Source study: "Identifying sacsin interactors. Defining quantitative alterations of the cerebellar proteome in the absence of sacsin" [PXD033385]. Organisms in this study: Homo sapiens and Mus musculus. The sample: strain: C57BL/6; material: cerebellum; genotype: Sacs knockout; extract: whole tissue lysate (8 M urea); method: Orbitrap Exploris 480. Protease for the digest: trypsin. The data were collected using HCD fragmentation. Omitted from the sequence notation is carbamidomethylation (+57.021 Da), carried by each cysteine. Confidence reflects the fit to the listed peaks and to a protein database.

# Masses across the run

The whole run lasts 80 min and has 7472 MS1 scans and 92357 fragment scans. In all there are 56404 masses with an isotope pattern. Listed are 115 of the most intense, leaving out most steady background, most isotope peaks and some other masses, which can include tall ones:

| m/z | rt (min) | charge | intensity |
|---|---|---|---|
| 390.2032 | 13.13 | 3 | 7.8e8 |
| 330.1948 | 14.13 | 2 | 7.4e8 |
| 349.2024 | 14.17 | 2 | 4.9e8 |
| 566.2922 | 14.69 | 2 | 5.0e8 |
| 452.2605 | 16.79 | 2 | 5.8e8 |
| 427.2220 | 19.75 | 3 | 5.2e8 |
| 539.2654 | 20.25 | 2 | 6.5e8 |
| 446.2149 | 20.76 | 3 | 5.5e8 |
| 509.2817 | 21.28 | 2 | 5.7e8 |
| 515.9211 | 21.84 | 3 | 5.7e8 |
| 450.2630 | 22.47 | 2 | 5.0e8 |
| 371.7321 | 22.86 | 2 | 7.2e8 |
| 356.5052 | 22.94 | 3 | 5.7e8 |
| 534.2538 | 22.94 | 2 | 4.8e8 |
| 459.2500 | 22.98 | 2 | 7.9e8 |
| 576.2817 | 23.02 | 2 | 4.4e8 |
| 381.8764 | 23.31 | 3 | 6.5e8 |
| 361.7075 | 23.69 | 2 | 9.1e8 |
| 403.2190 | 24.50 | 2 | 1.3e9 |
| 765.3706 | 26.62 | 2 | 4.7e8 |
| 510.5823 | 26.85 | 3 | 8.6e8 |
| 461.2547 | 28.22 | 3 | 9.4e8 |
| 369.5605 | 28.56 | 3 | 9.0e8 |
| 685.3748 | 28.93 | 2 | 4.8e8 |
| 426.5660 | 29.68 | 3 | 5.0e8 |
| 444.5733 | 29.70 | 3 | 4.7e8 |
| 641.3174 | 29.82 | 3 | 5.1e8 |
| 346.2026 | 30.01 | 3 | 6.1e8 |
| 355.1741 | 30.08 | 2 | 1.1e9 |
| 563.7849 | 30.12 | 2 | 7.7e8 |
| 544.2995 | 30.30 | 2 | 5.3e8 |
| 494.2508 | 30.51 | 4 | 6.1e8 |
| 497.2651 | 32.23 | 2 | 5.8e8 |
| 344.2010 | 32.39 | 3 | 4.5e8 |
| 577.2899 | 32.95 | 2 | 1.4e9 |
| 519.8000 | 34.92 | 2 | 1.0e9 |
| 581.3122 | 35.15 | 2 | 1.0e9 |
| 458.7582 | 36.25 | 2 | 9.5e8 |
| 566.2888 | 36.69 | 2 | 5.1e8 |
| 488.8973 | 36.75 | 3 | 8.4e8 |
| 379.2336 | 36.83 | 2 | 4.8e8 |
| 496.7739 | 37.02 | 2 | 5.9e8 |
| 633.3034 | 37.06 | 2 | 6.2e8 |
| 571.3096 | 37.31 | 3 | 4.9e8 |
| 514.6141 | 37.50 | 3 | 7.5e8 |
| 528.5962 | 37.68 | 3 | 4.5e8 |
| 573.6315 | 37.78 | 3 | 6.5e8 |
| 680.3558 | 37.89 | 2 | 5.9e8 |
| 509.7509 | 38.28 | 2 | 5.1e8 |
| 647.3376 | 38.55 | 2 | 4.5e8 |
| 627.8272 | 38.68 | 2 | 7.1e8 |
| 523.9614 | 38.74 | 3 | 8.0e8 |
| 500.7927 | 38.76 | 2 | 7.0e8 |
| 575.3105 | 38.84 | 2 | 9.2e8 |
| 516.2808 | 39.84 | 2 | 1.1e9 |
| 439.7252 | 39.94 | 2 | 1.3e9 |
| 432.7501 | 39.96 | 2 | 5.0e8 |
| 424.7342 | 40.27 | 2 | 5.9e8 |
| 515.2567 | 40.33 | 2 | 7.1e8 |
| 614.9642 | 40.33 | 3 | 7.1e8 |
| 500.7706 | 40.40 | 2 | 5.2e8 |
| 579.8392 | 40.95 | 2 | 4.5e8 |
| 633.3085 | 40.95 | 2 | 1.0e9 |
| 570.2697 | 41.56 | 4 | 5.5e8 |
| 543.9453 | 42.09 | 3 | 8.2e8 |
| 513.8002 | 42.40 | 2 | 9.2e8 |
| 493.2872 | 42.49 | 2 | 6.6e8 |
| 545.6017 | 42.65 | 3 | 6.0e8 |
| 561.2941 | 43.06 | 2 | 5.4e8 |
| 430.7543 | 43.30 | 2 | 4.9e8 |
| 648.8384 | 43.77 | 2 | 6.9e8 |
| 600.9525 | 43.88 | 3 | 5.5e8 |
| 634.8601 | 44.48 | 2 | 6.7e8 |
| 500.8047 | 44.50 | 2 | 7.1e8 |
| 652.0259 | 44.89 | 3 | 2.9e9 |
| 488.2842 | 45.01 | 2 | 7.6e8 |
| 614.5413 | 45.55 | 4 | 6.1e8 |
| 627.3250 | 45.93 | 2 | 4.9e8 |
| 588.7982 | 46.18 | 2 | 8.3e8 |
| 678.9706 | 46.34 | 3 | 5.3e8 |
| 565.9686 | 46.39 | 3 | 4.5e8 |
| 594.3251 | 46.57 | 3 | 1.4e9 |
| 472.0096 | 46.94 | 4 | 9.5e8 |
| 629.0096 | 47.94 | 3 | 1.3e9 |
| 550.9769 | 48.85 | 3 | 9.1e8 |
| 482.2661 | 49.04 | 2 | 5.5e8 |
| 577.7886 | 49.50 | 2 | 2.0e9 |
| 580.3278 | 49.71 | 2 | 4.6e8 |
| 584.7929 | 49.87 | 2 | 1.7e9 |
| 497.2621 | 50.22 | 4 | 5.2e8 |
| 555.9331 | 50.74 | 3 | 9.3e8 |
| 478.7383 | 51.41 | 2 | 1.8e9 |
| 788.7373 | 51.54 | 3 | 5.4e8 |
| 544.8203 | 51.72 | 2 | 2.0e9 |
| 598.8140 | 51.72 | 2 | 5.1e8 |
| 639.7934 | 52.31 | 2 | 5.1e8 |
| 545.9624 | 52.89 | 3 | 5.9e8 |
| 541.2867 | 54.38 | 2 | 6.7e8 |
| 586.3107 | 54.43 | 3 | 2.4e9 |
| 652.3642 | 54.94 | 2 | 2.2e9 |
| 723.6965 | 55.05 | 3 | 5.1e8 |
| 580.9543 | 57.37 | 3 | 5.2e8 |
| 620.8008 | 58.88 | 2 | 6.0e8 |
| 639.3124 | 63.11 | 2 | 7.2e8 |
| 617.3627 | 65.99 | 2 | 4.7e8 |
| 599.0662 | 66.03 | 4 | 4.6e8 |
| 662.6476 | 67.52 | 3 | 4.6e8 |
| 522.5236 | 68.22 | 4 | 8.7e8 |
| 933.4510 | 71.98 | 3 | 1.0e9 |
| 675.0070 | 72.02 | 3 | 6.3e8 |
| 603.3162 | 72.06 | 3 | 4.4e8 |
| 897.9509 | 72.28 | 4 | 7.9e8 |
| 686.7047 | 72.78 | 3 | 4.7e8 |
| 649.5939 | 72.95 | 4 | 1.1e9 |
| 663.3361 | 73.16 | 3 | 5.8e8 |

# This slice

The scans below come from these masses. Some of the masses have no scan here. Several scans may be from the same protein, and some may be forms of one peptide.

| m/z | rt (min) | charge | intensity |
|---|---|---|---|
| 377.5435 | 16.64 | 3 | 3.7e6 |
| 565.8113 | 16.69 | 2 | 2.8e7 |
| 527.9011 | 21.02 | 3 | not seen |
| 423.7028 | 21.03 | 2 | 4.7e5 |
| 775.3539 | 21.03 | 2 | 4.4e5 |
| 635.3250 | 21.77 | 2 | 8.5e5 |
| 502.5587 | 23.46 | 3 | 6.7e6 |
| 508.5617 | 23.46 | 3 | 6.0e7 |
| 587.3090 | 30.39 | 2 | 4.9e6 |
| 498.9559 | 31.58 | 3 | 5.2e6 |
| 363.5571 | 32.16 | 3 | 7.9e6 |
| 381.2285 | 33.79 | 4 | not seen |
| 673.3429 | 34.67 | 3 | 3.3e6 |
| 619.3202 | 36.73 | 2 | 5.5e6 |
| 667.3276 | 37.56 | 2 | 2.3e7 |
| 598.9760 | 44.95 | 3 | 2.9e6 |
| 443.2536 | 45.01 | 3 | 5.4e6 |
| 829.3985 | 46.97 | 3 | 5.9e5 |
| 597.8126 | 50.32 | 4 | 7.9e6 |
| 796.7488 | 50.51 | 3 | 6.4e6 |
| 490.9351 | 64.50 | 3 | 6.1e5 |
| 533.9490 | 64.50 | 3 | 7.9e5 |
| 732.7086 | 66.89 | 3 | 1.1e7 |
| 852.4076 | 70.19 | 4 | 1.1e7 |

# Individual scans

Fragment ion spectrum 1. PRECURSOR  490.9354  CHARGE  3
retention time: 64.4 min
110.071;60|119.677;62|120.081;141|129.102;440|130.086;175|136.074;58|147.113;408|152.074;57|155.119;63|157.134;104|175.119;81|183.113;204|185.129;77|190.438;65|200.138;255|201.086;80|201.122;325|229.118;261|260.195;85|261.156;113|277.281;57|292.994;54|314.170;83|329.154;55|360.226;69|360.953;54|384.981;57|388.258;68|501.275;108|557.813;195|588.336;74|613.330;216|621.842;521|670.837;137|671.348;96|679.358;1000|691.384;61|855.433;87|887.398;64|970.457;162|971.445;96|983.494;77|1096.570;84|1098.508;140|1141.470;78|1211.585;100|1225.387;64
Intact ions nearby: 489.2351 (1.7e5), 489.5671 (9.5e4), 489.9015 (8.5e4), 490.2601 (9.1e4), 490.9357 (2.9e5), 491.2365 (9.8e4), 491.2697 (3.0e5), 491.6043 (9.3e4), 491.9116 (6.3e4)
Match: LDQLRQEAEQLK
How sure: 99%
Source protein: Guanine nucleotide-binding protein G(I)/G(S)/G(T) subunit beta-1 (Gnb1, P62874)
Explained peaks: 679.358 (y11²⁺) | 621.842 (y10²⁺) | 129.102 (y1-H2O) | 147.113 (y1) | 201.122 (a2) | 229.118 (b2) | 613.330 (y10-NH3²⁺) | 557.813 (y9²⁺) | 130.086 (y1-NH3) | 670.837 (y11-NH3²⁺) | 501.275 (y8²⁺) | 1211.585 (b10) | 260.195 (y2) | 201.086 (internal-EA) | 588.336 (y5) | 388.258 (y3)

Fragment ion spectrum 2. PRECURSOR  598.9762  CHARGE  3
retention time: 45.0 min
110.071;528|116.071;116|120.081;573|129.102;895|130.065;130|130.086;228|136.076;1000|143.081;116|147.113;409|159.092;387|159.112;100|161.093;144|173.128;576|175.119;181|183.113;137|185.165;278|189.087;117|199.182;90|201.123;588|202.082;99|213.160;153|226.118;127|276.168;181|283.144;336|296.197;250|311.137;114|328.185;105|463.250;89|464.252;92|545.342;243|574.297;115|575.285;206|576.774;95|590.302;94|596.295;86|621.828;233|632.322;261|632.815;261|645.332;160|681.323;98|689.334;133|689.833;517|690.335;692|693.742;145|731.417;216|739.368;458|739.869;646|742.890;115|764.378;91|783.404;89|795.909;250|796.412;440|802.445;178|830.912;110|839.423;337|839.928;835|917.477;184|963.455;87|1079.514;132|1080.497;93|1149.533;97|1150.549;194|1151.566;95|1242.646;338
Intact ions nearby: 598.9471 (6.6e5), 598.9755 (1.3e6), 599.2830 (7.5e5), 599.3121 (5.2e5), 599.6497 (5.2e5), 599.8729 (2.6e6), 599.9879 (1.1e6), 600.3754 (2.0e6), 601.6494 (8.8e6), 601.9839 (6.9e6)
Match: YFNKPDIDAWELRK
How sure: 99%
Source protein: Cytochrome c oxidase subunit 5A, mitochondrial (Cox5a, P12787)
Explained peaks: 136.076 (imm. Y) | 129.102 (y1-H2O) | 120.081 (imm. F) | 147.113 (y1) | 159.092 (imm. W) | 1242.646 (y10) | 283.144 (a2) | 632.322 (b5-H2O) | 545.342 (y4) | 621.828 (y10²⁺) | 130.086 (y1-NH3) | 731.417 (y5) | 917.477 (y7) | 802.445 (y6) | 742.890 (y12²⁺) | 311.137 (b2) | 681.323 (b11-H2O²⁺)

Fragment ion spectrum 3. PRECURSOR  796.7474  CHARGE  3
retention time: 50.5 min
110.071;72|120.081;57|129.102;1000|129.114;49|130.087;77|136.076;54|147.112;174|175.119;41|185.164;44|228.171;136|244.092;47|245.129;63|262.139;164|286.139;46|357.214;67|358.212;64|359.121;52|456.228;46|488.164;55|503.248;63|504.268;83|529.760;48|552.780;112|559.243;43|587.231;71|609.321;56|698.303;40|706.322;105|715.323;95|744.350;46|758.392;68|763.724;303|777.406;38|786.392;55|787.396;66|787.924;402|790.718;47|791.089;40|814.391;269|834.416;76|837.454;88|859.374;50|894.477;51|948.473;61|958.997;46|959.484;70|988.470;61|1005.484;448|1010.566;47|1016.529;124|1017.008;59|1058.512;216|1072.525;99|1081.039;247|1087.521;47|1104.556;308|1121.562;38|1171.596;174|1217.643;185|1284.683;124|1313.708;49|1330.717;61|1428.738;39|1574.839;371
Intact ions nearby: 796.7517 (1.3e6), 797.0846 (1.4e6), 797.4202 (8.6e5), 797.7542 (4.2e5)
Match: VKEDENVPFLLVGNKSDLEDK
How sure: 99%
Source protein: Ras-related protein Ral-A (Rala, P63321)
Explained peaks: 129.102 (y1-H2O) | 1005.484 (y9) | 787.924 (y14²⁺) | 1574.839 (y14) | 1104.556 (y10) | 763.724 (y20³⁺) | 814.391 (b7) | 1081.039 (y19²⁺) | 1058.512 (b9) | 1217.643 (y11) | 1171.596 (b10) | 147.112 (y1) | 262.139 (y2) | 228.171 (b2) | 1284.683 (b11) | 552.780 (y10²⁺) | 706.322 (y6) | 1072.525 (y19-NH3²⁺) | 715.323 (b6) | 837.454 (y15²⁺) | 504.268 (y4) | 130.087 (y1-NH3) | 834.416 (y7) | 357.214 (b3) | 358.212 (internal-PFL) | 503.248 (y9²⁺) | 245.129 (internal-PF) | 988.470 (y9-NH3) | 1330.717 (y12) | 948.473 (y8) | 120.081 (imm. F) | 609.321 (y11²⁺) | 488.164 (internal-EDEN) | 786.392 (a7) | 359.121 (internal-DEN) | 894.477 (y16²⁺) | 1313.708 (y12-NH3) | 529.760 (b9²⁺) | 1087.521 (y10-NH3) | 244.092 (internal-EN) | 958.997 (y17²⁺) | 456.228 (b8²⁺) | 698.303 (b6-NH3) | 1121.562 (b20²⁺)

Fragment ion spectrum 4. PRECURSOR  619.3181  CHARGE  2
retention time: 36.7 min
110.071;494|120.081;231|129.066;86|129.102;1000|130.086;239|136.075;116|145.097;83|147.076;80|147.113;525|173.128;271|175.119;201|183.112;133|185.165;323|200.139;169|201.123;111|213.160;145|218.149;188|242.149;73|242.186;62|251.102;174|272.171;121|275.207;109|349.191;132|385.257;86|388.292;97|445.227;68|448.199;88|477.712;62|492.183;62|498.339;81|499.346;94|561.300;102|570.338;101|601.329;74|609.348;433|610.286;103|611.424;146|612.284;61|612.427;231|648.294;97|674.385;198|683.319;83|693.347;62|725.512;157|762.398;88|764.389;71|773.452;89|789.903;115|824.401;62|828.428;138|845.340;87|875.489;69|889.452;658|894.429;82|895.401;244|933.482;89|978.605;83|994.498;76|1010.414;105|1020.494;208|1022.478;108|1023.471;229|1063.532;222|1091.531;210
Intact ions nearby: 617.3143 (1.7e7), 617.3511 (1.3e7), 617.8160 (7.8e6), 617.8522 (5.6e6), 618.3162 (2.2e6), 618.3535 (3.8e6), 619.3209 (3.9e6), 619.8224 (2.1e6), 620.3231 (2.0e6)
Match: SRGIGVFGDMAK
How sure: 99%
Source protein: Methionine--tRNA ligase, cytoplasmic (Mars1, Q68FL6)
Explained peaks: 129.102 (y1-H2O) | 889.452 (b9) | 147.113 (y1) | 130.086 (y1-NH3) | 120.081 (imm. F) | 1063.532 (a11) | 1091.531 (b11) | 1020.494 (b10) | 218.149 (y2) | 200.139 (y2-H2O) | 349.191 (y3) | 201.123 (y2-NH3) | 570.338 (b6) | 994.498 (y10) | 445.227 (b9²⁺) | 824.401 (y8)

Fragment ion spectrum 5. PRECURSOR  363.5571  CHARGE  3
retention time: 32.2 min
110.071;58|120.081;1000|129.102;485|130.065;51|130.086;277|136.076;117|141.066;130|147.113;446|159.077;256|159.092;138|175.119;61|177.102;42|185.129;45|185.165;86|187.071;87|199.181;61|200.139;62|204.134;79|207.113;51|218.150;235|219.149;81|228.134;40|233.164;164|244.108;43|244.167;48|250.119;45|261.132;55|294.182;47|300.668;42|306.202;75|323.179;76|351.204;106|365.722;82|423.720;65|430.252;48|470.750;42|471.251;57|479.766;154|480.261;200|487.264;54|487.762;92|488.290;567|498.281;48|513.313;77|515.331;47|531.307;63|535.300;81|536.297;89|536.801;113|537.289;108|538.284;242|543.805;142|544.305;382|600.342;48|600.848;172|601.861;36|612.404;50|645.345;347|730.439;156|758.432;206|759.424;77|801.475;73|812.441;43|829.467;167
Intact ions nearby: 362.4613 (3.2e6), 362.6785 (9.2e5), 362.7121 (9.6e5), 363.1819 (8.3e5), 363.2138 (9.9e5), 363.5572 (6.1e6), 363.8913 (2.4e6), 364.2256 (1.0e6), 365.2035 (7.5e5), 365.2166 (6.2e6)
Match: IFRLNNIAK
How sure: 98%
Source protein: Calmin (Clmn, Q8C5W0)
Explained peaks: 120.081 (imm. F) | 488.290 (y8²⁺) | 129.102 (y1-H2O) | 147.113 (y1) | 130.086 (y1-NH3) | 218.150 (y2) | 758.432 (b6) | 233.164 (a2) | 730.439 (a6) | 513.313 (b4-NH3) | 531.307 (internal-FRLN) | 200.139 (y2-H2O) | 498.281 (internal-RLNN)

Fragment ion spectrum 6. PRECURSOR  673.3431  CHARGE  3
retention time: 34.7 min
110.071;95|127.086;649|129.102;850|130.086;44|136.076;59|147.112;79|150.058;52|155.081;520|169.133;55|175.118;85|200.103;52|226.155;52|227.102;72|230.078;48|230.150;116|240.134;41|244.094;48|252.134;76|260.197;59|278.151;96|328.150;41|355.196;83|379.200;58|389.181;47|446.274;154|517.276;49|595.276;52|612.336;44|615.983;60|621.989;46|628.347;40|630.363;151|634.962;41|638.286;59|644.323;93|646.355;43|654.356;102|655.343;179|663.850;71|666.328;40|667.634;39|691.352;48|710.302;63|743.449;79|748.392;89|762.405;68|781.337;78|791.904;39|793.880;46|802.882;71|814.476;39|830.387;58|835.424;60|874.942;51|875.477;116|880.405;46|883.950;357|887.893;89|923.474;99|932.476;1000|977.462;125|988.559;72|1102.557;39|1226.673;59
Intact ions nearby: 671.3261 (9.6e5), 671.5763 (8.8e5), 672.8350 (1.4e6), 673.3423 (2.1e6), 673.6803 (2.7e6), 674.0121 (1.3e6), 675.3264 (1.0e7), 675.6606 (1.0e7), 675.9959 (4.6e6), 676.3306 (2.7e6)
Match: GPPPSSPGDHTLLANSTELK
How sure: 99%
Source protein: Calmin (Clmn, Q8C5W0)
Explained peaks: 932.476 (y18²⁺) | 129.102 (y1-H2O) | 127.086 (a2) | 155.081 (b2) | 883.950 (y17²⁺) | 875.477 (y8) | 923.474 (y18-H2O²⁺) | 110.071 (imm. H) | 748.392 (y14²⁺) | 147.112 (y1) | 252.134 (b3) | 988.559 (y9) | 762.405 (y7) | 835.424 (y16²⁺) | 260.197 (y2) | 1226.673 (y11) | 379.200 (internal-PPPS) | 874.942 (y17-H2O²⁺) | 621.989 (y18³⁺) | 130.086 (y1-NH3) | 791.904 (y15²⁺)

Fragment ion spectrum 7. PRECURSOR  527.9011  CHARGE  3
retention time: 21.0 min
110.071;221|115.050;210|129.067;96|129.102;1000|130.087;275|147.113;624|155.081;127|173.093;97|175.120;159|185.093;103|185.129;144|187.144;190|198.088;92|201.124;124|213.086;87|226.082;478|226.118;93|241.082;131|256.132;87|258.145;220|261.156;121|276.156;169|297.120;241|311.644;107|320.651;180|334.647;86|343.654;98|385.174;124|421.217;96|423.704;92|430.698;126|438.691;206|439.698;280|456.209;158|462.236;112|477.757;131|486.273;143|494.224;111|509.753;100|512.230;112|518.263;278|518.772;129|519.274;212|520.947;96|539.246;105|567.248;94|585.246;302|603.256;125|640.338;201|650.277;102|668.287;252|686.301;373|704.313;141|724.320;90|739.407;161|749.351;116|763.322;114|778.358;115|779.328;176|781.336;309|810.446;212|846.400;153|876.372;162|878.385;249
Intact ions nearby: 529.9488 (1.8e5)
Match: ESKEETPGTEW(diox)EK
How sure: 85%
Source protein: Clathrin light chain B (Cltb, Q6IRU5)
Explained peaks: 129.102 (y1-H2O) | 147.113 (y1) | 686.301 (b6-H2O) | 781.336 (y6) | 585.246 (b5-H2O) | 439.698 (y7²⁺) | 130.087 (y1-NH3) | 878.385 (y7) | 258.145 (y2-H2O) | 276.156 (y2) | 456.209 (b4-H2O) | 704.313 (b6) | 430.698 (y7-H2O²⁺) | 603.256 (b5) | 385.174 (internal-ETPG) | 763.322 (y6-H2O) | 494.224 (y3) | 343.654 (b6-H2O²⁺) | 173.093 (b3²⁺) | 724.320 (y5)

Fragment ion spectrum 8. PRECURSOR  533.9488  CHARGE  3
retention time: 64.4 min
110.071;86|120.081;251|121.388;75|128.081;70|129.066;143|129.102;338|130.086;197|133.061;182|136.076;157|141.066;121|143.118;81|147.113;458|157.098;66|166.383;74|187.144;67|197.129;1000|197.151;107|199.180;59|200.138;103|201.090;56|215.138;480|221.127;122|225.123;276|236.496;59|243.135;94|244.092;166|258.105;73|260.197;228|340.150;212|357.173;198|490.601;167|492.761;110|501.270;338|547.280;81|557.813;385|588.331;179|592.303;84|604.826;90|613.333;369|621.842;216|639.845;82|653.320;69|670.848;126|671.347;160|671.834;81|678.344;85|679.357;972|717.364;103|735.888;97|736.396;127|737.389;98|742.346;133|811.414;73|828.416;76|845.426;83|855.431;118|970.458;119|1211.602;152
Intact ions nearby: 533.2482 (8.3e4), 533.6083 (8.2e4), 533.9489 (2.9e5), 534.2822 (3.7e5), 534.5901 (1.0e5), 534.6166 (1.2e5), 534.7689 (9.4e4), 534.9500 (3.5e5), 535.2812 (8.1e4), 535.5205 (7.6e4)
Against scan 1, this peptide measures about 129.04 Da heavier. The two peak together, so the shorter may have broken off the longer in the ion source. Recurring here: scan 1's y1, y2, y5, y8²⁺, y9²⁺, y10²⁺ and y11²⁺.
Match: ELDQLRQEAEQLK
How sure: 99%
Source protein: Guanine nucleotide-binding protein G(I)/G(S)/G(T) subunit beta-1 (Gnb1, P62874)
Explained peaks: 679.357 (y11²⁺) | 215.138 (a2) | 147.113 (y1) | 557.813 (y9²⁺) | 613.333 (y10-NH3²⁺) | 129.102 (y1-H2O) | 501.270 (y8²⁺) | 225.123 (b2-H2O) | 260.197 (y2) | 621.842 (y10²⁺) | 340.150 (b3-H2O) | 130.086 (y1-NH3) | 588.331 (y5) | 244.092 (internal-DQ) | 671.347 (y11-NH3²⁺ iso1) | 736.396 (y12²⁺ iso1) | 670.848 (y11-NH3²⁺) | 492.761 (y8-NH3²⁺) | 717.364 (y6) | 737.389 (b6-H2O) | 735.888 (y12²⁺) | 243.135 (b2) | 845.426 (y7) | 828.416 (y7-NH3) | 258.105 (internal-QE)

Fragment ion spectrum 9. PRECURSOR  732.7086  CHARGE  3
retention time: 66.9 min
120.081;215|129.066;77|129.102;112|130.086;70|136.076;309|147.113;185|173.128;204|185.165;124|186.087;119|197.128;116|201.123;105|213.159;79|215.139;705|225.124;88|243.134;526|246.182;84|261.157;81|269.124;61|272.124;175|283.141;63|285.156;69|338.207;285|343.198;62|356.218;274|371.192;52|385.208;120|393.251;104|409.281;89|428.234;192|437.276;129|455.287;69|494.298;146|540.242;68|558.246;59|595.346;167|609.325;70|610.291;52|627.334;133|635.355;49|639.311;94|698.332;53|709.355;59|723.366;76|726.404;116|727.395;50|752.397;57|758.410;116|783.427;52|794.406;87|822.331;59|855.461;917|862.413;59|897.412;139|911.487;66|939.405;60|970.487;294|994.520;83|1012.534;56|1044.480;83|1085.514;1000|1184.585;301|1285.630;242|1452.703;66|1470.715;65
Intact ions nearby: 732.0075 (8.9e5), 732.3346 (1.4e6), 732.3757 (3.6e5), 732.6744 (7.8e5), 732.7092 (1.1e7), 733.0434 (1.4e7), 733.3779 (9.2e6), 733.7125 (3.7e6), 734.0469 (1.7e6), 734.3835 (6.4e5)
Match: EILVGDVGQTVDDPYTTFVK
How sure: 99%
Source protein: Cofilin-1 (Cfl1, P18760)
Explained peaks: 1085.514 (y9) | 855.461 (y7) | 215.139 (a2) | 243.134 (b2) | 136.076 (imm. Y) | 1184.585 (y10) | 970.487 (y8) | 338.207 (b3-H2O) | 356.218 (b3) | 1285.630 (y11) | 120.081 (imm. F) | 173.128 (internal-TV-CO) | 428.234 (y7²⁺) | 147.113 (y1) | 272.124 (internal-VGD) | 595.346 (y5) | 494.298 (y4) | 627.334 (b6) | 437.276 (b4-H2O) | 185.165 (internal-LV-CO) | 385.208 (internal-LVGD) | 186.087 (internal-GQ) | 758.410 (y6) | 197.128 (y3²⁺) | 726.404 (b7) | 129.102 (y1-H2O) | 201.123 (internal-TV) | 393.251 (y3) | 225.124 (b2-H2O) | 246.182 (y2) | 994.520 (b10-H2O) | 213.159 (internal-LV) | 609.325 (b6-H2O) | 130.086 (y1-NH3) | 285.156 (internal-VGQ) | 455.287 (b4) | 911.487 (b9) | 1452.703 (y13-H2O) | 1470.715 (y13) | 862.413 (y16-H2O²⁺) | 709.355 (internal-PYTTFV) | 1012.534 (b10) | 610.291 (internal-PYTTF) | 783.427 (b8) | 371.192 (y6-NH3²⁺)

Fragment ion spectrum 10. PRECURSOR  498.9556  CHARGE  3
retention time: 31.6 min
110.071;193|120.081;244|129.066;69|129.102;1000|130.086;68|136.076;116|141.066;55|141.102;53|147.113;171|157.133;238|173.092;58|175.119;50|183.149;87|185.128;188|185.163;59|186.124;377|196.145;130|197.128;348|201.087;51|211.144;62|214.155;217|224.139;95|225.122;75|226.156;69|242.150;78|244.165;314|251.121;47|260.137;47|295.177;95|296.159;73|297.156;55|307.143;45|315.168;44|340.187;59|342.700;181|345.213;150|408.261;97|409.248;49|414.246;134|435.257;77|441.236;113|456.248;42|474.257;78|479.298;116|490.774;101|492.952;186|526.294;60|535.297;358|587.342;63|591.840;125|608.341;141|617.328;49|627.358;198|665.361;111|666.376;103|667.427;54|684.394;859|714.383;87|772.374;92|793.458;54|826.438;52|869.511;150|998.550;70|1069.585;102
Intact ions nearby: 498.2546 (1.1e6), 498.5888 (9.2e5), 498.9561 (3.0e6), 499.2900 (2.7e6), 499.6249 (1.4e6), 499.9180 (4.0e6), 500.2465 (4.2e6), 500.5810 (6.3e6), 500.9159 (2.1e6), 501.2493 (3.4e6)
Match: QLALAEGKPIETPK
How sure: 99%
Source protein: Methionine--tRNA ligase, cytoplasmic (Mars1, Q68FL6)
Explained peaks: 129.102 (y1-H2O) | 684.394 (y6) | 186.124 (internal-GK) | 535.297 (y10²⁺) | 244.165 (y2) | 157.133 (internal-LA-CO) | 214.155 (a2) | 627.358 (y12²⁺) | 185.128 (internal-LA) | 492.952 (p-H2O³⁺) | 342.700 (y6²⁺) | 147.113 (y1) | 345.213 (y3) | 869.511 (y8) | 608.341 (b6-H2O) | 591.840 (y11²⁺) | 479.298 (b5-H2O) | 441.236 (internal-PIET) | 665.361 (b7-H2O) | 666.376 (y6-H2O) | 1069.585 (y10) | 490.774 (y9-H2O²⁺) | 408.261 (b4-H2O) | 295.177 (b3-H2O) | 224.139 (b2-H2O) | 183.149 (internal-PI-CO) | 474.257 (y4) | 242.150 (b2) | 435.257 (y8²⁺) | 225.122 (b2-NH3) | 296.159 (b3-NH3) | 998.550 (y9) | 226.156 (y2-H2O) | 130.086 (y1-NH3) | 587.342 (y5) | 211.144 (internal-PI) | 526.294 (y10-H2O²⁺) | 340.187 (internal-PIE) | 173.092 (internal-AE-CO) | 297.156 (internal-EGK-H2O) | 793.458 (b8-H2O) | 201.087 (internal-AE) | 409.248 (b4-NH3) | 315.168 (internal-EGK) | 456.248 (y4-H2O)

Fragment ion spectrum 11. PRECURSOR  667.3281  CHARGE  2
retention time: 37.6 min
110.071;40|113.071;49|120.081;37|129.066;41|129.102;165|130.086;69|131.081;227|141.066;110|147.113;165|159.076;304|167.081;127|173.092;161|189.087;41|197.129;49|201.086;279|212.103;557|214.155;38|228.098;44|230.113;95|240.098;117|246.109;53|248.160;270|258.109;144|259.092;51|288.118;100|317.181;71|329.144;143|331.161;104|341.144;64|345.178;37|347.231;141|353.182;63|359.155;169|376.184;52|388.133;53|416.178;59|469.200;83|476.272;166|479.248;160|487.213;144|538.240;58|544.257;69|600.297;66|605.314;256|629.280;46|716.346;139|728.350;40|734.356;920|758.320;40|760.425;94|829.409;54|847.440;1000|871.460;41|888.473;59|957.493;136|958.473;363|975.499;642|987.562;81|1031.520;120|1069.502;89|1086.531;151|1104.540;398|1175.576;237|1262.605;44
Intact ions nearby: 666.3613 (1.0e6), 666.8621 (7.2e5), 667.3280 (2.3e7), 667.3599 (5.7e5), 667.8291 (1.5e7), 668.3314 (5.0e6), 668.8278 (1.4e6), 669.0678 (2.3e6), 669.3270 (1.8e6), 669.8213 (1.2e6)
Match: ASAEQIEEEVTK
How sure: 99%
Source protein: Histidine--tRNA ligase, cytoplasmic (Hars1, Q61035)
Explained peaks: 847.440 (y7) | 734.356 (y6) | 975.499 (y8) | 212.103 (b3-H2O) | 1104.540 (y9) | 958.473 (y8-NH3) | 159.076 (b2) | 201.086 (internal-AE) | 248.160 (y2) | 605.314 (y5) | 1175.576 (y10) | 131.081 (a2) | 359.155 (b4) | 476.272 (y4) | 129.102 (y1-H2O) | 147.113 (y1) | 173.092 (internal-AE-CO) | 479.248 (y8-H2O²⁺) | 1086.531 (y9-H2O) | 258.109 (internal-EQ) | 487.213 (b5) | 329.144 (internal-AEQ) | 347.231 (y3) | 716.346 (y6-H2O) | 957.493 (y8-H2O) | 240.098 (internal-EQ-H2O) | 141.066 (b2-H2O) | 331.161 (a4) | 288.118 (internal-SAE) | 230.113 (b3) | 469.200 (b5-H2O) | 130.086 (y1-NH3) | 544.257 (y9-NH3²⁺) | 600.297 (b6) | 341.144 (b4-H2O) | 416.178 (internal-SAEQ) | 388.133 (internal-EEE) | 259.092 (internal-EE) | 1262.605 (y11)

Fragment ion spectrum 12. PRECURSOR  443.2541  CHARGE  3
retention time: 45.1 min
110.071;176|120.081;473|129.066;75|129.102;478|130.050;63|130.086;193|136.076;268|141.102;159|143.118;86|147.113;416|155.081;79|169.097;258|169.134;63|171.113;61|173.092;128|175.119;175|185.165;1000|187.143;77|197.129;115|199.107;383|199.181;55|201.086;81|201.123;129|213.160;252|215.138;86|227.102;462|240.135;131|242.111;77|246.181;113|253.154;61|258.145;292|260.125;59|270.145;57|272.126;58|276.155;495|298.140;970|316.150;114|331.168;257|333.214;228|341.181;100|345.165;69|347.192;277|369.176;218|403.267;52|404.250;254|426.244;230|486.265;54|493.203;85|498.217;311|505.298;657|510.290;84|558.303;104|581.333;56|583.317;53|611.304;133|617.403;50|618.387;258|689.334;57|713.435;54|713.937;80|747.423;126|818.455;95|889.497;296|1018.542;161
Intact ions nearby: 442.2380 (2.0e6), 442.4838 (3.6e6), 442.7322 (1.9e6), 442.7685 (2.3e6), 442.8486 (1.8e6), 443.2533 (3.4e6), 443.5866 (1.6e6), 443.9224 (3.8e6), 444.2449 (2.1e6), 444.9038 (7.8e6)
Match: LVPEAAEITASVK
How sure: 99%
Source protein: Protein RUFY3 (Rufy3, Q9D394)
Explained peaks: 185.165 (a2) | 298.140 (internal-PEA) | 505.298 (y5) | 129.102 (y1-H2O) | 147.113 (y1) | 498.217 (internal-PEAAE) | 889.497 (y9) | 258.145 (internal-ASV) | 618.387 (y6) | 404.250 (y4) | 213.160 (b2) | 333.214 (y3) | 369.176 (internal-PEAA) | 130.086 (y1-NH3) | 1018.542 (y10) | 611.304 (internal-PEAAEI) | 240.135 (internal-ASV-H2O) | 747.423 (y7) | 246.181 (y2) | 558.303 (y11²⁺) | 818.455 (y8) | 510.290 (b5) | 242.111 (internal-TAS-H2O) | 253.154 (y5²⁺) | 260.125 (internal-TAS) | 272.126 (internal-EAA) | 581.333 (b6)

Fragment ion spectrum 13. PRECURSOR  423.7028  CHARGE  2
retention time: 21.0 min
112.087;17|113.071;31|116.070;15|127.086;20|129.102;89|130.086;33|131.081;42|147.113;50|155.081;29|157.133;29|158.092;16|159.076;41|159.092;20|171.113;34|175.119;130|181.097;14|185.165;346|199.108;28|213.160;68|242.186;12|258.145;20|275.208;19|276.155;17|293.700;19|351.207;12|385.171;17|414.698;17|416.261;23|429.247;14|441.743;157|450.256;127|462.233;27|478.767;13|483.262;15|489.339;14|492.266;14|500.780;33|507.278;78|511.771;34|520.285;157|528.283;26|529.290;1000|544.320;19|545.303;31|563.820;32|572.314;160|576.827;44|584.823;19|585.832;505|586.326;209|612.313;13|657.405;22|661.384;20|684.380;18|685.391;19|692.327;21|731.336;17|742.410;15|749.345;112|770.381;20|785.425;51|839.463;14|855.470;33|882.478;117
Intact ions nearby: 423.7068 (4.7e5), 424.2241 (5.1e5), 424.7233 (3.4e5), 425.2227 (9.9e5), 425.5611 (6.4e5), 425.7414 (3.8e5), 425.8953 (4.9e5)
Match: PGTEWEK
How sure: 75%
Source protein: Clathrin light chain B (Cltb, Q6IRU5), if the peptide is right
Explained peaks: 749.345 (y6) | 129.102 (y1-H2O) | 147.113 (y1) | 130.086 (y1-NH3) | 155.081 (b2) | 462.233 (y3) | 692.327 (y5) | 159.092 (imm. W) | 127.086 (a2) | 258.145 (y2-H2O) | 414.698 (p-H2O²⁺) | 385.171 (b4) | 731.336 (y6-H2O) | 276.155 (y2)

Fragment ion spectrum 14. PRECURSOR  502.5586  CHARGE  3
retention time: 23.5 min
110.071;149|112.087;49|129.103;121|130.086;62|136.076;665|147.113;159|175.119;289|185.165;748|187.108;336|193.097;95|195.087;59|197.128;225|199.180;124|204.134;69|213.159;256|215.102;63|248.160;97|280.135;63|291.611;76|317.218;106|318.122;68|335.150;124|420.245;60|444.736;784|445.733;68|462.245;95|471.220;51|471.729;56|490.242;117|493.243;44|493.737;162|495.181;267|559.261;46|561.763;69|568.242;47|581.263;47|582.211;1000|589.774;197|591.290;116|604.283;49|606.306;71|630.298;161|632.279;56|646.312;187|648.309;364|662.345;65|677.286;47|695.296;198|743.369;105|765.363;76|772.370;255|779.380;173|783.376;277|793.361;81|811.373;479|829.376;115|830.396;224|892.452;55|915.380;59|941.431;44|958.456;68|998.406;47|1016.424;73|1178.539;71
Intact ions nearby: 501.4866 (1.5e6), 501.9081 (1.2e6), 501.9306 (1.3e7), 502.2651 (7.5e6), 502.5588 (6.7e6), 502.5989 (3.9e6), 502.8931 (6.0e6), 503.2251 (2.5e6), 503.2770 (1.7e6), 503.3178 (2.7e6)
Match: ELAGHT(-h2o)GYLSCCR
How sure: 85%
Source protein: Guanine nucleotide-binding protein G(I)/G(S)/G(T) subunit beta-1 (Gnb1, P62874)
Explained peaks: 582.211 (y4) | 136.076 (imm. Y) | 811.373 (b8) | 648.309 (b7) | 175.119 (y1) | 783.376 (a8) | 495.181 (y3) | 695.296 (y5) | 630.298 (b7-H2O) | 110.071 (imm. H) | 335.150 (y2) | 490.242 (b5-H2O) | 591.290 (b6) | 793.361 (b8-H2O) | 291.611 (y4²⁺) | 318.122 (y2-NH3) | 195.087 (internal-GH) | 915.380 (y7) | 112.087 (imm. R-NH3) | 568.242 (y9²⁺) | 677.286 (y5-H2O)

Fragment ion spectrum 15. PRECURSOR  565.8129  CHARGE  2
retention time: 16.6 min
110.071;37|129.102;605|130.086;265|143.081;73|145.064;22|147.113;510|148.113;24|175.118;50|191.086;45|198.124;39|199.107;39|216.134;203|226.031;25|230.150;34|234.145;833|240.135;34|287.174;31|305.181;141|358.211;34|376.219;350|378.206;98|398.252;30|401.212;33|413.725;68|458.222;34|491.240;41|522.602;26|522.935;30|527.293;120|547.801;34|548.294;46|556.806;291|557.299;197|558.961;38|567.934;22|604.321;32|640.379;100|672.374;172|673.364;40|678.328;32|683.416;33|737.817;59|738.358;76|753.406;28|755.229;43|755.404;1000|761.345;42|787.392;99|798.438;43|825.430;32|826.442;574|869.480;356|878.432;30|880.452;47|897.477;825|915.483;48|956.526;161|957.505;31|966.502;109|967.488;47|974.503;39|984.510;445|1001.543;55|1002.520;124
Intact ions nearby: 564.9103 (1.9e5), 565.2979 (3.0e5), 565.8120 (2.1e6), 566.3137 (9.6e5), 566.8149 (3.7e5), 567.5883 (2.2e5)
Match: RLQELDAASK
How sure: 99%
Source protein: Clathrin light chain B (Cltb, Q6IRU5)
Explained peaks: 755.404 (b6) | 234.145 (y2) | 897.477 (b8) | 129.102 (y1-H2O) | 826.442 (b7) | 147.113 (y1) | 984.510 (b9) | 869.480 (a8) | 376.219 (y4) | 556.806 (p-H2O²⁺) | 130.086 (y1-NH3) | 216.134 (y2-H2O) | 557.299 (p-NH3²⁺) | 305.181 (y3) | 527.293 (b4) | 966.502 (b9-H2O) | 640.379 (b5) | 378.206 (b6²⁺) | 143.081 (internal-AA) | 413.725 (b7²⁺) | 967.488 (b9-NH3) | 880.452 (b8-NH3) | 358.211 (y4-H2O) | 287.174 (y3-H2O) | 398.252 (b3)

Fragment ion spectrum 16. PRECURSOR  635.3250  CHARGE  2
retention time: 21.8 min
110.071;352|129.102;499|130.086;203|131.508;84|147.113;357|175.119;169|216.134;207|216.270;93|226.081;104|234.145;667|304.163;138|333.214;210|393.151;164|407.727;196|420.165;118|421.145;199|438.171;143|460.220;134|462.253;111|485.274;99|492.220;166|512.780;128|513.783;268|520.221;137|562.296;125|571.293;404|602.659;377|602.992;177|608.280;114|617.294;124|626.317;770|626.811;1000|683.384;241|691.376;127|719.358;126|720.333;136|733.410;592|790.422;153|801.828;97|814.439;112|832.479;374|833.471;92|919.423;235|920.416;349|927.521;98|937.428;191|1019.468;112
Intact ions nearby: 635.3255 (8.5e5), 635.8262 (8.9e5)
Match: QDGHVSLAEVSK
How sure: 99%
Source protein: Calmin (Clmn, Q8C5W0)
Explained peaks: 626.811 (p-NH3²⁺) | 626.317 (p-H2O²⁺) | 234.145 (y2) | 733.410 (y7) | 129.102 (y1-H2O) | 571.293 (y11²⁺) | 832.479 (y8) | 147.113 (y1) | 110.071 (imm. H) | 920.416 (b9-NH3) | 513.783 (y10²⁺) | 919.423 (b9-H2O) | 333.214 (y3) | 216.134 (y2-H2O) | 130.086 (y1-NH3) | 421.145 (b4-NH3) | 937.428 (b9) | 438.171 (b4) | 520.221 (b5-NH3) | 720.333 (b7-NH3) | 460.220 (b9-H2O²⁺) | 719.358 (b7-H2O) | 562.296 (y11-H2O²⁺) | 420.165 (b4-H2O) | 1019.468 (b10-NH3) | 462.253 (y4) | 226.081 (b2-H2O) | 485.274 (y9²⁺)

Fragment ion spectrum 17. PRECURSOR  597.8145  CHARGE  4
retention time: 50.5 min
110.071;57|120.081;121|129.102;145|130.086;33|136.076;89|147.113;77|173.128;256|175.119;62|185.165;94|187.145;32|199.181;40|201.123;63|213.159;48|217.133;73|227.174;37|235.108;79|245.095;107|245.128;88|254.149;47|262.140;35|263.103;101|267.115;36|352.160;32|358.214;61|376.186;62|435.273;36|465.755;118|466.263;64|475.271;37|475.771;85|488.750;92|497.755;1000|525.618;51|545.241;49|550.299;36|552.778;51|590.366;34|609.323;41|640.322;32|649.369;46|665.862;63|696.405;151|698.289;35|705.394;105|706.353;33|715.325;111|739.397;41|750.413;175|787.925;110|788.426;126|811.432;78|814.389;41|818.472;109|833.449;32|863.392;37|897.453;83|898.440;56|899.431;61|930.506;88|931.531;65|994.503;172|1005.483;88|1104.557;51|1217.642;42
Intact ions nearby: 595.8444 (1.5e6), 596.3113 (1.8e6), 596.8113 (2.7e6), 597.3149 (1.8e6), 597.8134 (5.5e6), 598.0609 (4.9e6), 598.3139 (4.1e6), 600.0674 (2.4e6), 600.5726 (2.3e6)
The same neutral mass as scan 3, in a different charge state and at about the same time. Recurring here: scan 3's y1, y2, y9, y10, y10²⁺, y11, y11²⁺ and y14²⁺.
Match: VKEDENVPFLLVGNKSDLEDK
How sure: 90%
Source protein: Ras-related protein Ral-A (Rala, P63321)
Explained peaks: 129.102 (y1-H2O) | 788.426 (y14²⁺ iso1) | 120.081 (imm. F) | 715.325 (b6) | 787.925 (y14²⁺) | 1005.483 (y9) | 147.113 (y1) | 665.862 (y12²⁺) | 1104.557 (y10) | 525.618 (y14³⁺) | 552.778 (y10²⁺) | 1217.642 (y11) | 814.389 (b7) | 739.397 (y13²⁺) | 609.323 (y11²⁺) | 262.140 (y2) | 130.086 (y1-NH3) | 833.449 (b15-NH3²⁺)

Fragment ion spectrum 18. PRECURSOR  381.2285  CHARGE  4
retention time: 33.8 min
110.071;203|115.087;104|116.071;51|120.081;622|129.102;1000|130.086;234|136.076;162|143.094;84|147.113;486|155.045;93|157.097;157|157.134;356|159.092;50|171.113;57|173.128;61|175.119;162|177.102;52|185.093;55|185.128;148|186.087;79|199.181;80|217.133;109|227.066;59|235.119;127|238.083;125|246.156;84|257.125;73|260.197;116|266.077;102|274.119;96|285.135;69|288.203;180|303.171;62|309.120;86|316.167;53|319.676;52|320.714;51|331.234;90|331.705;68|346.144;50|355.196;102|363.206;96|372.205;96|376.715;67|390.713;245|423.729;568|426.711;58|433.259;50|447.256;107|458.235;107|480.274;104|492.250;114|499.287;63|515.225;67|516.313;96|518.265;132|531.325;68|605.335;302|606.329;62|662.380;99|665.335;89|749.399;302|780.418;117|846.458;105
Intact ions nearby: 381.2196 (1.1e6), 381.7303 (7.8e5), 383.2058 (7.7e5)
Match: KLMHQAALLGQALK
How sure: 99%
Source protein: Thioredoxin reductase 1, cytoplasmic (Txnrd1, Q9JMH6)
Explained peaks: 129.102 (y1-H2O) | 147.113 (y1) | 390.713 (b7²⁺) | 130.086 (y1-NH3) | 110.071 (imm. H) | 780.418 (b7) | 260.197 (y2) | 447.256 (b8²⁺) | 355.196 (b6²⁺) | 516.313 (y5) | 331.234 (y3) | 257.125 (internal-GQA) | 499.287 (y5-NH3) | 319.676 (b5²⁺)

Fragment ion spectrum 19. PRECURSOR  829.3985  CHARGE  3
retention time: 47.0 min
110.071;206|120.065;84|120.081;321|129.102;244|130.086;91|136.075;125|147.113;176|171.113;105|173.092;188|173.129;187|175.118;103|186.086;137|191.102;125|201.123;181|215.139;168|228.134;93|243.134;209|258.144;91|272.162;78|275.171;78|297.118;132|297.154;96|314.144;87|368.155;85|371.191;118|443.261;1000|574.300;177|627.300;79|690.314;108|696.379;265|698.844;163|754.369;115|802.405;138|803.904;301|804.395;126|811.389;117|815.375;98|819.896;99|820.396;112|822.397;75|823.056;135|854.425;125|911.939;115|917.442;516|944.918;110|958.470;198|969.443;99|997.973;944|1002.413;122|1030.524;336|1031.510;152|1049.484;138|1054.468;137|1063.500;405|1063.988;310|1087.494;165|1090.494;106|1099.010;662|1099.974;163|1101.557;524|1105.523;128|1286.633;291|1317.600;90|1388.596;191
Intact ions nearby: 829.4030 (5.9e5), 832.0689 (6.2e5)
Match: AGVLAGHDNRVSCLGVTDDGMAVAT
How sure: 90%
Source protein: Guanine nucleotide-binding protein G(I)/G(S)/G(T) subunit beta-1 (Gnb1, P62874) (or a close relative)
Explained peaks: 997.973 (b20²⁺) | 1099.010 (b22²⁺) | 1063.500 (b21²⁺) | 803.904 (b16²⁺) | 110.071 (imm. H) | 173.092 (y2-H2O) | 1054.468 (b21-H2O²⁺) | 854.425 (b17²⁺) | 191.102 (y2) | 911.939 (b18²⁺) | 754.369 (b15²⁺) | 1090.494 (b22-NH3²⁺) | 969.443 (b19²⁺) | 228.134 (b3) | 258.144 (internal-GVT) | 120.065 (y1) | 272.162 (y3-H2O)

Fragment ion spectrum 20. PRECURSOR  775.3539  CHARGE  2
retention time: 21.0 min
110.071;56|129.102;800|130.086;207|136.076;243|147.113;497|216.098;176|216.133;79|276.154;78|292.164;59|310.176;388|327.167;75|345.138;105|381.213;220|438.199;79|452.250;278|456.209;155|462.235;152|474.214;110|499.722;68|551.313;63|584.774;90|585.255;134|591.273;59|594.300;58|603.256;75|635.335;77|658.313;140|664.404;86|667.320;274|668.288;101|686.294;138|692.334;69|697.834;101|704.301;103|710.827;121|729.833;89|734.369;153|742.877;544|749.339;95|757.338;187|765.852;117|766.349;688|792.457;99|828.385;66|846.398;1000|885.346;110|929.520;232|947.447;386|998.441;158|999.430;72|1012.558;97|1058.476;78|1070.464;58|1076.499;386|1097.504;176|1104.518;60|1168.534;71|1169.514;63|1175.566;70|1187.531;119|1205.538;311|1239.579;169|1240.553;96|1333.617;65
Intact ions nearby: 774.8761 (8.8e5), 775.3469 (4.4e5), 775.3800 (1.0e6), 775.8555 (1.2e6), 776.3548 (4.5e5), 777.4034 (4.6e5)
Relative to scan 7, this peptide measures about 31.99 Da lighter. The peaks in common include that scan's b5, b6, y1 and y2. Moved by the same mass: that scan's y3 to 462.235, y5 to 692.334, y6 to 749.339, y7 to 846.398.
Match: ESKEETPGTEWEK
How sure: 99%
Source protein: Clathrin light chain B (Cltb, Q6IRU5)
Explained peaks: 846.398 (y7) | 129.102 (y1-H2O) | 766.349 (p-H2O²⁺) | 147.113 (y1) | 947.447 (y8) | 1076.499 (y9) | 1205.538 (y10) | 667.320 (y11²⁺) | 130.086 (y1-NH3) | 456.209 (b4-H2O) | 462.235 (y3) | 658.313 (y11-H2O²⁺) | 686.294 (b6-H2O) | 585.255 (b5-H2O) | 710.827 (y12²⁺) | 1187.531 (y10-H2O) | 474.214 (b4) | 704.301 (b6) | 749.339 (y6) | 216.133 (internal-SK) | 276.154 (y2) | 1058.476 (y9-H2O) | 327.167 (b3-H2O) | 603.256 (b5) | 692.334 (y5) | 828.385 (y7-H2O) | 1333.617 (y11) | 591.273 (y4) | 1070.464 (b10-H2O)

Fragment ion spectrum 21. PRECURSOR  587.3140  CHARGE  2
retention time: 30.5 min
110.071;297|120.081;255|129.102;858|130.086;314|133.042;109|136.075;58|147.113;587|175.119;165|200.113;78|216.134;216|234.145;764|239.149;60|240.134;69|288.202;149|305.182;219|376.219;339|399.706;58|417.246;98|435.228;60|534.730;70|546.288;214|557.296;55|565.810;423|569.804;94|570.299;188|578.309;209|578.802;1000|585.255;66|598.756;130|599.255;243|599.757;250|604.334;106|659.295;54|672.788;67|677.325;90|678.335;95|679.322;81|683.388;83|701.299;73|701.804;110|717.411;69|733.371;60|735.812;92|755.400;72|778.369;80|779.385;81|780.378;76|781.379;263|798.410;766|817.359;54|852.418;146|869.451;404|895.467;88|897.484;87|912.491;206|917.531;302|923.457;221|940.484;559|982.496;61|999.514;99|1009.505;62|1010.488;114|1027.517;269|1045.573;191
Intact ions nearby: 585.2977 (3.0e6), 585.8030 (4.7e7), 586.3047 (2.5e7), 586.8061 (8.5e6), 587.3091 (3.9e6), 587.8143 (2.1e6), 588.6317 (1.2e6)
Relative to scan 15, this peptide measures about 43.00 Da heavier. Shared peaks include that scan's y1, y2, y3 and y4. Moved by the same mass, divided by the ion's charge: scan 15's b4 to 570.299, b5 to 683.388, b6 to 798.410, b6²⁺ to 399.706, b7 to 869.451.
Match: (carb)-RLQELDAASK
How sure: 85%
Source protein: Clathrin light chain B (Cltb, Q6IRU5)
Explained peaks: 578.802 (p-NH3²⁺) | 129.102 (y1-H2O) | 798.410 (b6) | 234.145 (y2) | 147.113 (y1) | 940.484 (b8) | 869.451 (b7) | 376.219 (y4) | 130.086 (y1-NH3) | 1027.517 (b9) | 781.379 (b6-NH3) | 923.457 (b8-NH3) | 305.182 (y3) | 216.134 (y2-H2O) | 578.309 (p-H2O²⁺) | 912.491 (a8) | 570.299 (b4) | 852.418 (b7-NH3) | 1010.488 (b9-NH3) | 604.334 (y6) | 683.388 (b5) | 200.113 (b1) | 1009.505 (b9-H2O) | 733.371 (y7) | 435.228 (b7²⁺) | 399.706 (b6²⁺)

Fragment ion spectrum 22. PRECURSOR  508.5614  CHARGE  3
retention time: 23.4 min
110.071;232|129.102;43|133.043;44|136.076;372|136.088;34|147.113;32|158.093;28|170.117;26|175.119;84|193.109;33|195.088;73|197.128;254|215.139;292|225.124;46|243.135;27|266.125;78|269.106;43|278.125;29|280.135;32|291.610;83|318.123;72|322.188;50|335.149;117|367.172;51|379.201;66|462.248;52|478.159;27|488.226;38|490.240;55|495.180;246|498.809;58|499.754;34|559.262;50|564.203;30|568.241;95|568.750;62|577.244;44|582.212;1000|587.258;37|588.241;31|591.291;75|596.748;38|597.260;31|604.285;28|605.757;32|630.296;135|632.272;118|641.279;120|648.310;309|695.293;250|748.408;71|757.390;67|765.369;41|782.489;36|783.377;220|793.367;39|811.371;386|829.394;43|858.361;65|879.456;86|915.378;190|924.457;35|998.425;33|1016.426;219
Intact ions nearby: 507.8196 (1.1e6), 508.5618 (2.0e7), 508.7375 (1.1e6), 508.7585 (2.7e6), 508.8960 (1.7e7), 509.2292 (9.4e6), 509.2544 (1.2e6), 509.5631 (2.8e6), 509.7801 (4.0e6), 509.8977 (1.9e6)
Relative to scan 14, this peptide measures about 18.01 Da heavier. The peaks in common include scan 14's y1, y2, y3, y4, y4²⁺, y5 and y7. Shifted by that mass, divided by the ion's charge: scan 14's b8 to 829.394, y9²⁺ to 577.244.
Match: ELAGHTGYLSCCR
How sure: 99%
Source protein: Guanine nucleotide-binding protein G(I)/G(S)/G(T) subunit beta-1 (Gnb1, P62874)
Explained peaks: 582.212 (y4) | 811.371 (b8-H2O) | 136.076 (imm. Y) | 648.310 (b7-H2O) | 215.139 (a2) | 695.293 (y5) | 495.180 (y3) | 110.071 (imm. H) | 1016.426 (y8) | 915.378 (y7) | 641.279 (y11²⁺) | 632.272 (y11-H2O²⁺) | 335.149 (y2) | 568.241 (y9-H2O²⁺) | 175.119 (y1) | 291.610 (y4²⁺) | 266.125 (internal-AGH) | 591.291 (b6-H2O) | 195.088 (internal-GH) | 318.123 (y2-NH3) | 858.361 (y6) | 490.240 (b5-H2O) | 367.172 (internal-AGHT) | 225.124 (b2-H2O) | 577.244 (y9²⁺) | 133.043 (imm. C(cam)) | 829.394 (b8) | 596.748 (y10-H2O²⁺) | 924.457 (b9-H2O) | 998.425 (y8-H2O) | 605.757 (y10²⁺) | 564.203 (y4-H2O) | 158.093 (y1-NH3) | 243.135 (b2) | 478.159 (y3-NH3)

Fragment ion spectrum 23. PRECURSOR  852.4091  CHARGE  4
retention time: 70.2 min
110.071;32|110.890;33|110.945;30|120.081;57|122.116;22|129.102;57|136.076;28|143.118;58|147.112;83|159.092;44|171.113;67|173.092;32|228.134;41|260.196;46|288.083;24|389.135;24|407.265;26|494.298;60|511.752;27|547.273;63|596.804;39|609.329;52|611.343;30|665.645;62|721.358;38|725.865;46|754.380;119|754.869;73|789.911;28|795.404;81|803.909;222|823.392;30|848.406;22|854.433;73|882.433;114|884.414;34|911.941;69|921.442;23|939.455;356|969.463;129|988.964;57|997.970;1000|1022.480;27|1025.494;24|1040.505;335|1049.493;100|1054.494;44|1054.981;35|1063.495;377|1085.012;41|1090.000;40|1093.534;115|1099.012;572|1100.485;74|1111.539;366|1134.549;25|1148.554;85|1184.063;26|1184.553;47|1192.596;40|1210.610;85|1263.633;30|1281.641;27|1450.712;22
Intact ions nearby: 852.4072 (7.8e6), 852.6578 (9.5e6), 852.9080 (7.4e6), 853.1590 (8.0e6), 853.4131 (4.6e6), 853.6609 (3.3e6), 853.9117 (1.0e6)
Relative to scan 19, this peptide measures about 920.43 Da heavier. Recurring here: that scan's b15²⁺, b16²⁺, b17²⁺, b18²⁺, b19²⁺, b20²⁺, b21²⁺ and b22²⁺. Shifted by that mass: scan 19's y1 to 1040.505 (y9 here), y2 to 1111.539 (y10 here).
Match: AGVLAGHDNRVSCLGVTDDGMAVATGSWDSFLK
How sure: 99%
Source protein: Guanine nucleotide-binding protein G(I)/G(S)/G(T) subunit beta-1 (Gnb1, P62874) (or a close relative)
Explained peaks: 997.970 (b20²⁺) | 1099.012 (b22²⁺) | 1063.495 (b21²⁺) | 1111.539 (y10) | 939.455 (y8) | 1040.505 (y9) | 803.909 (b16²⁺) | 969.463 (b19²⁺) | 754.380 (b15²⁺) | 1093.534 (y31³⁺) | 882.433 (y7) | 1148.554 (b23²⁺) | 1210.610 (y11) | 147.112 (y1) | 795.404 (y6) | 854.433 (b17²⁺) | 911.941 (b18²⁺) | 171.113 (internal-LG) | 547.273 (y10-H2O²⁺) | 665.645 (b20³⁺) | 494.298 (y4) | 143.118 (internal-LG-CO) | 988.964 (b20-H2O²⁺) | 129.102 (y1-H2O) | 120.081 (imm. F) | 609.329 (y5) | 725.865 (b14²⁺) | 260.196 (y2) | 1054.494 (b21-H2O²⁺) | 159.092 (imm. W) | 228.134 (b3) | 1090.000 (b22-H2O²⁺) | 1192.596 (y11-H2O) | 596.804 (y11-H2O²⁺) | 721.358 (b8) | 1054.981 (b21-NH3²⁺) | 110.071 (imm. H) | 173.092 (internal-AT) | 1263.633 (y12-H2O) | 823.392 (b25³⁺) | 1281.641 (y12) | 1022.480 (y9-H2O) | 511.752 (y9-H2O²⁺) | 1184.063 (b24²⁺) | 407.265 (y3) | 288.083 (internal-DDG) | 921.442 (y8-H2O) | 1450.712 (b14)

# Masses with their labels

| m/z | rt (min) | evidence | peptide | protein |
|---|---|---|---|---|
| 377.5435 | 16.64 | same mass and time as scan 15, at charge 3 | RLQELDAASK | Cltb |
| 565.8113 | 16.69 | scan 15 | RLQELDAASK | Cltb |
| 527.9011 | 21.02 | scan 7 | ESKEETPGTEW(diox)EK | Cltb |
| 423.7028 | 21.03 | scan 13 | PGTEWEK (uncertain) | Cltb, if the peptide is right |
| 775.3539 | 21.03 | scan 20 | ESKEETPGTEWEK | Cltb |
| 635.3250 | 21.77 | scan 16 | QDGHVSLAEVSK | Clmn |
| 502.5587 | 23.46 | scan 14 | ELAGHT(-h2o)GYLSCCR | Gnb1 |
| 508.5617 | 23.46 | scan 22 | ELAGHTGYLSCCR | Gnb1 |
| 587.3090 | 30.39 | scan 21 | (carb)-RLQELDAASK | Cltb |
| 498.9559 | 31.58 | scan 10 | QLALAEGKPIETPK | Mars1 |
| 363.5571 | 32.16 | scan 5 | IFRLNNIAK | Clmn |
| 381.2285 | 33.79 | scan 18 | KLMHQAALLGQALK | Txnrd1 |
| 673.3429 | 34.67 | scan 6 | GPPPSSPGDHTLLANSTELK | Clmn |
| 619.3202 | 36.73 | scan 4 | SRGIGVFGDMAK | Mars1 |
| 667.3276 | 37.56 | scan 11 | ASAEQIEEEVTK | Hars1 |
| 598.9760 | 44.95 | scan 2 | YFNKPDIDAWELRK | Cox5a |
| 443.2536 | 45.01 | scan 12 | LVPEAAEITASVK | Rufy3 |
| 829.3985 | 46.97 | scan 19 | AGVLAGHDNRVSCLGVTDDGMAVAT | Gnb1 (or a close relative) |
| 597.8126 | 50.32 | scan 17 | VKEDENVPFLLVGNKSDLEDK | Rala |
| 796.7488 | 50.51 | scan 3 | VKEDENVPFLLVGNKSDLEDK | Rala |
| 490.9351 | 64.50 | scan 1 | LDQLRQEAEQLK | Gnb1 |
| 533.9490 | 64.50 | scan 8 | ELDQLRQEAEQLK | Gnb1 |
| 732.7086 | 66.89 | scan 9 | EILVGDVGQTVDDPYTTFVK | Cfl1 |
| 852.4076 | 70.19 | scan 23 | AGVLAGHDNRVSCLGVTDDGMAVATGSWDSFLK | Gnb1 (or a close relative) |

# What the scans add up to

- Scans 1, 8, 14, 19, 22 and 23: 5 peptides of Guanine nucleotide-binding protein G(I)/G(S)/G(T) subunit beta-1 (Gnb1, P62874). These scans cover residues 3-15, 138-150 and 305-337 of its 340 residues. 2 of the peptides could also come from a close relative.
- Scans 4 and 10: 2 peptides of Methionine--tRNA ligase, cytoplasmic (Mars1, Q68FL6). These scans cover residues 599-610 and 884-897 of its 902 residues.
- Scans 5, 6 and 16: 3 peptides of Calmin (Clmn, Q8C5W0). These scans cover residues 91-99, 463-474 and 532-551 of its 1052 residues.
- Scans 7, 15, 20 and 21: 2 peptides of Clathrin light chain B (Cltb, Q6IRU5). These scans cover residues 113-122 and 182-194 of its 229 residues. Scan 13 may belong here too.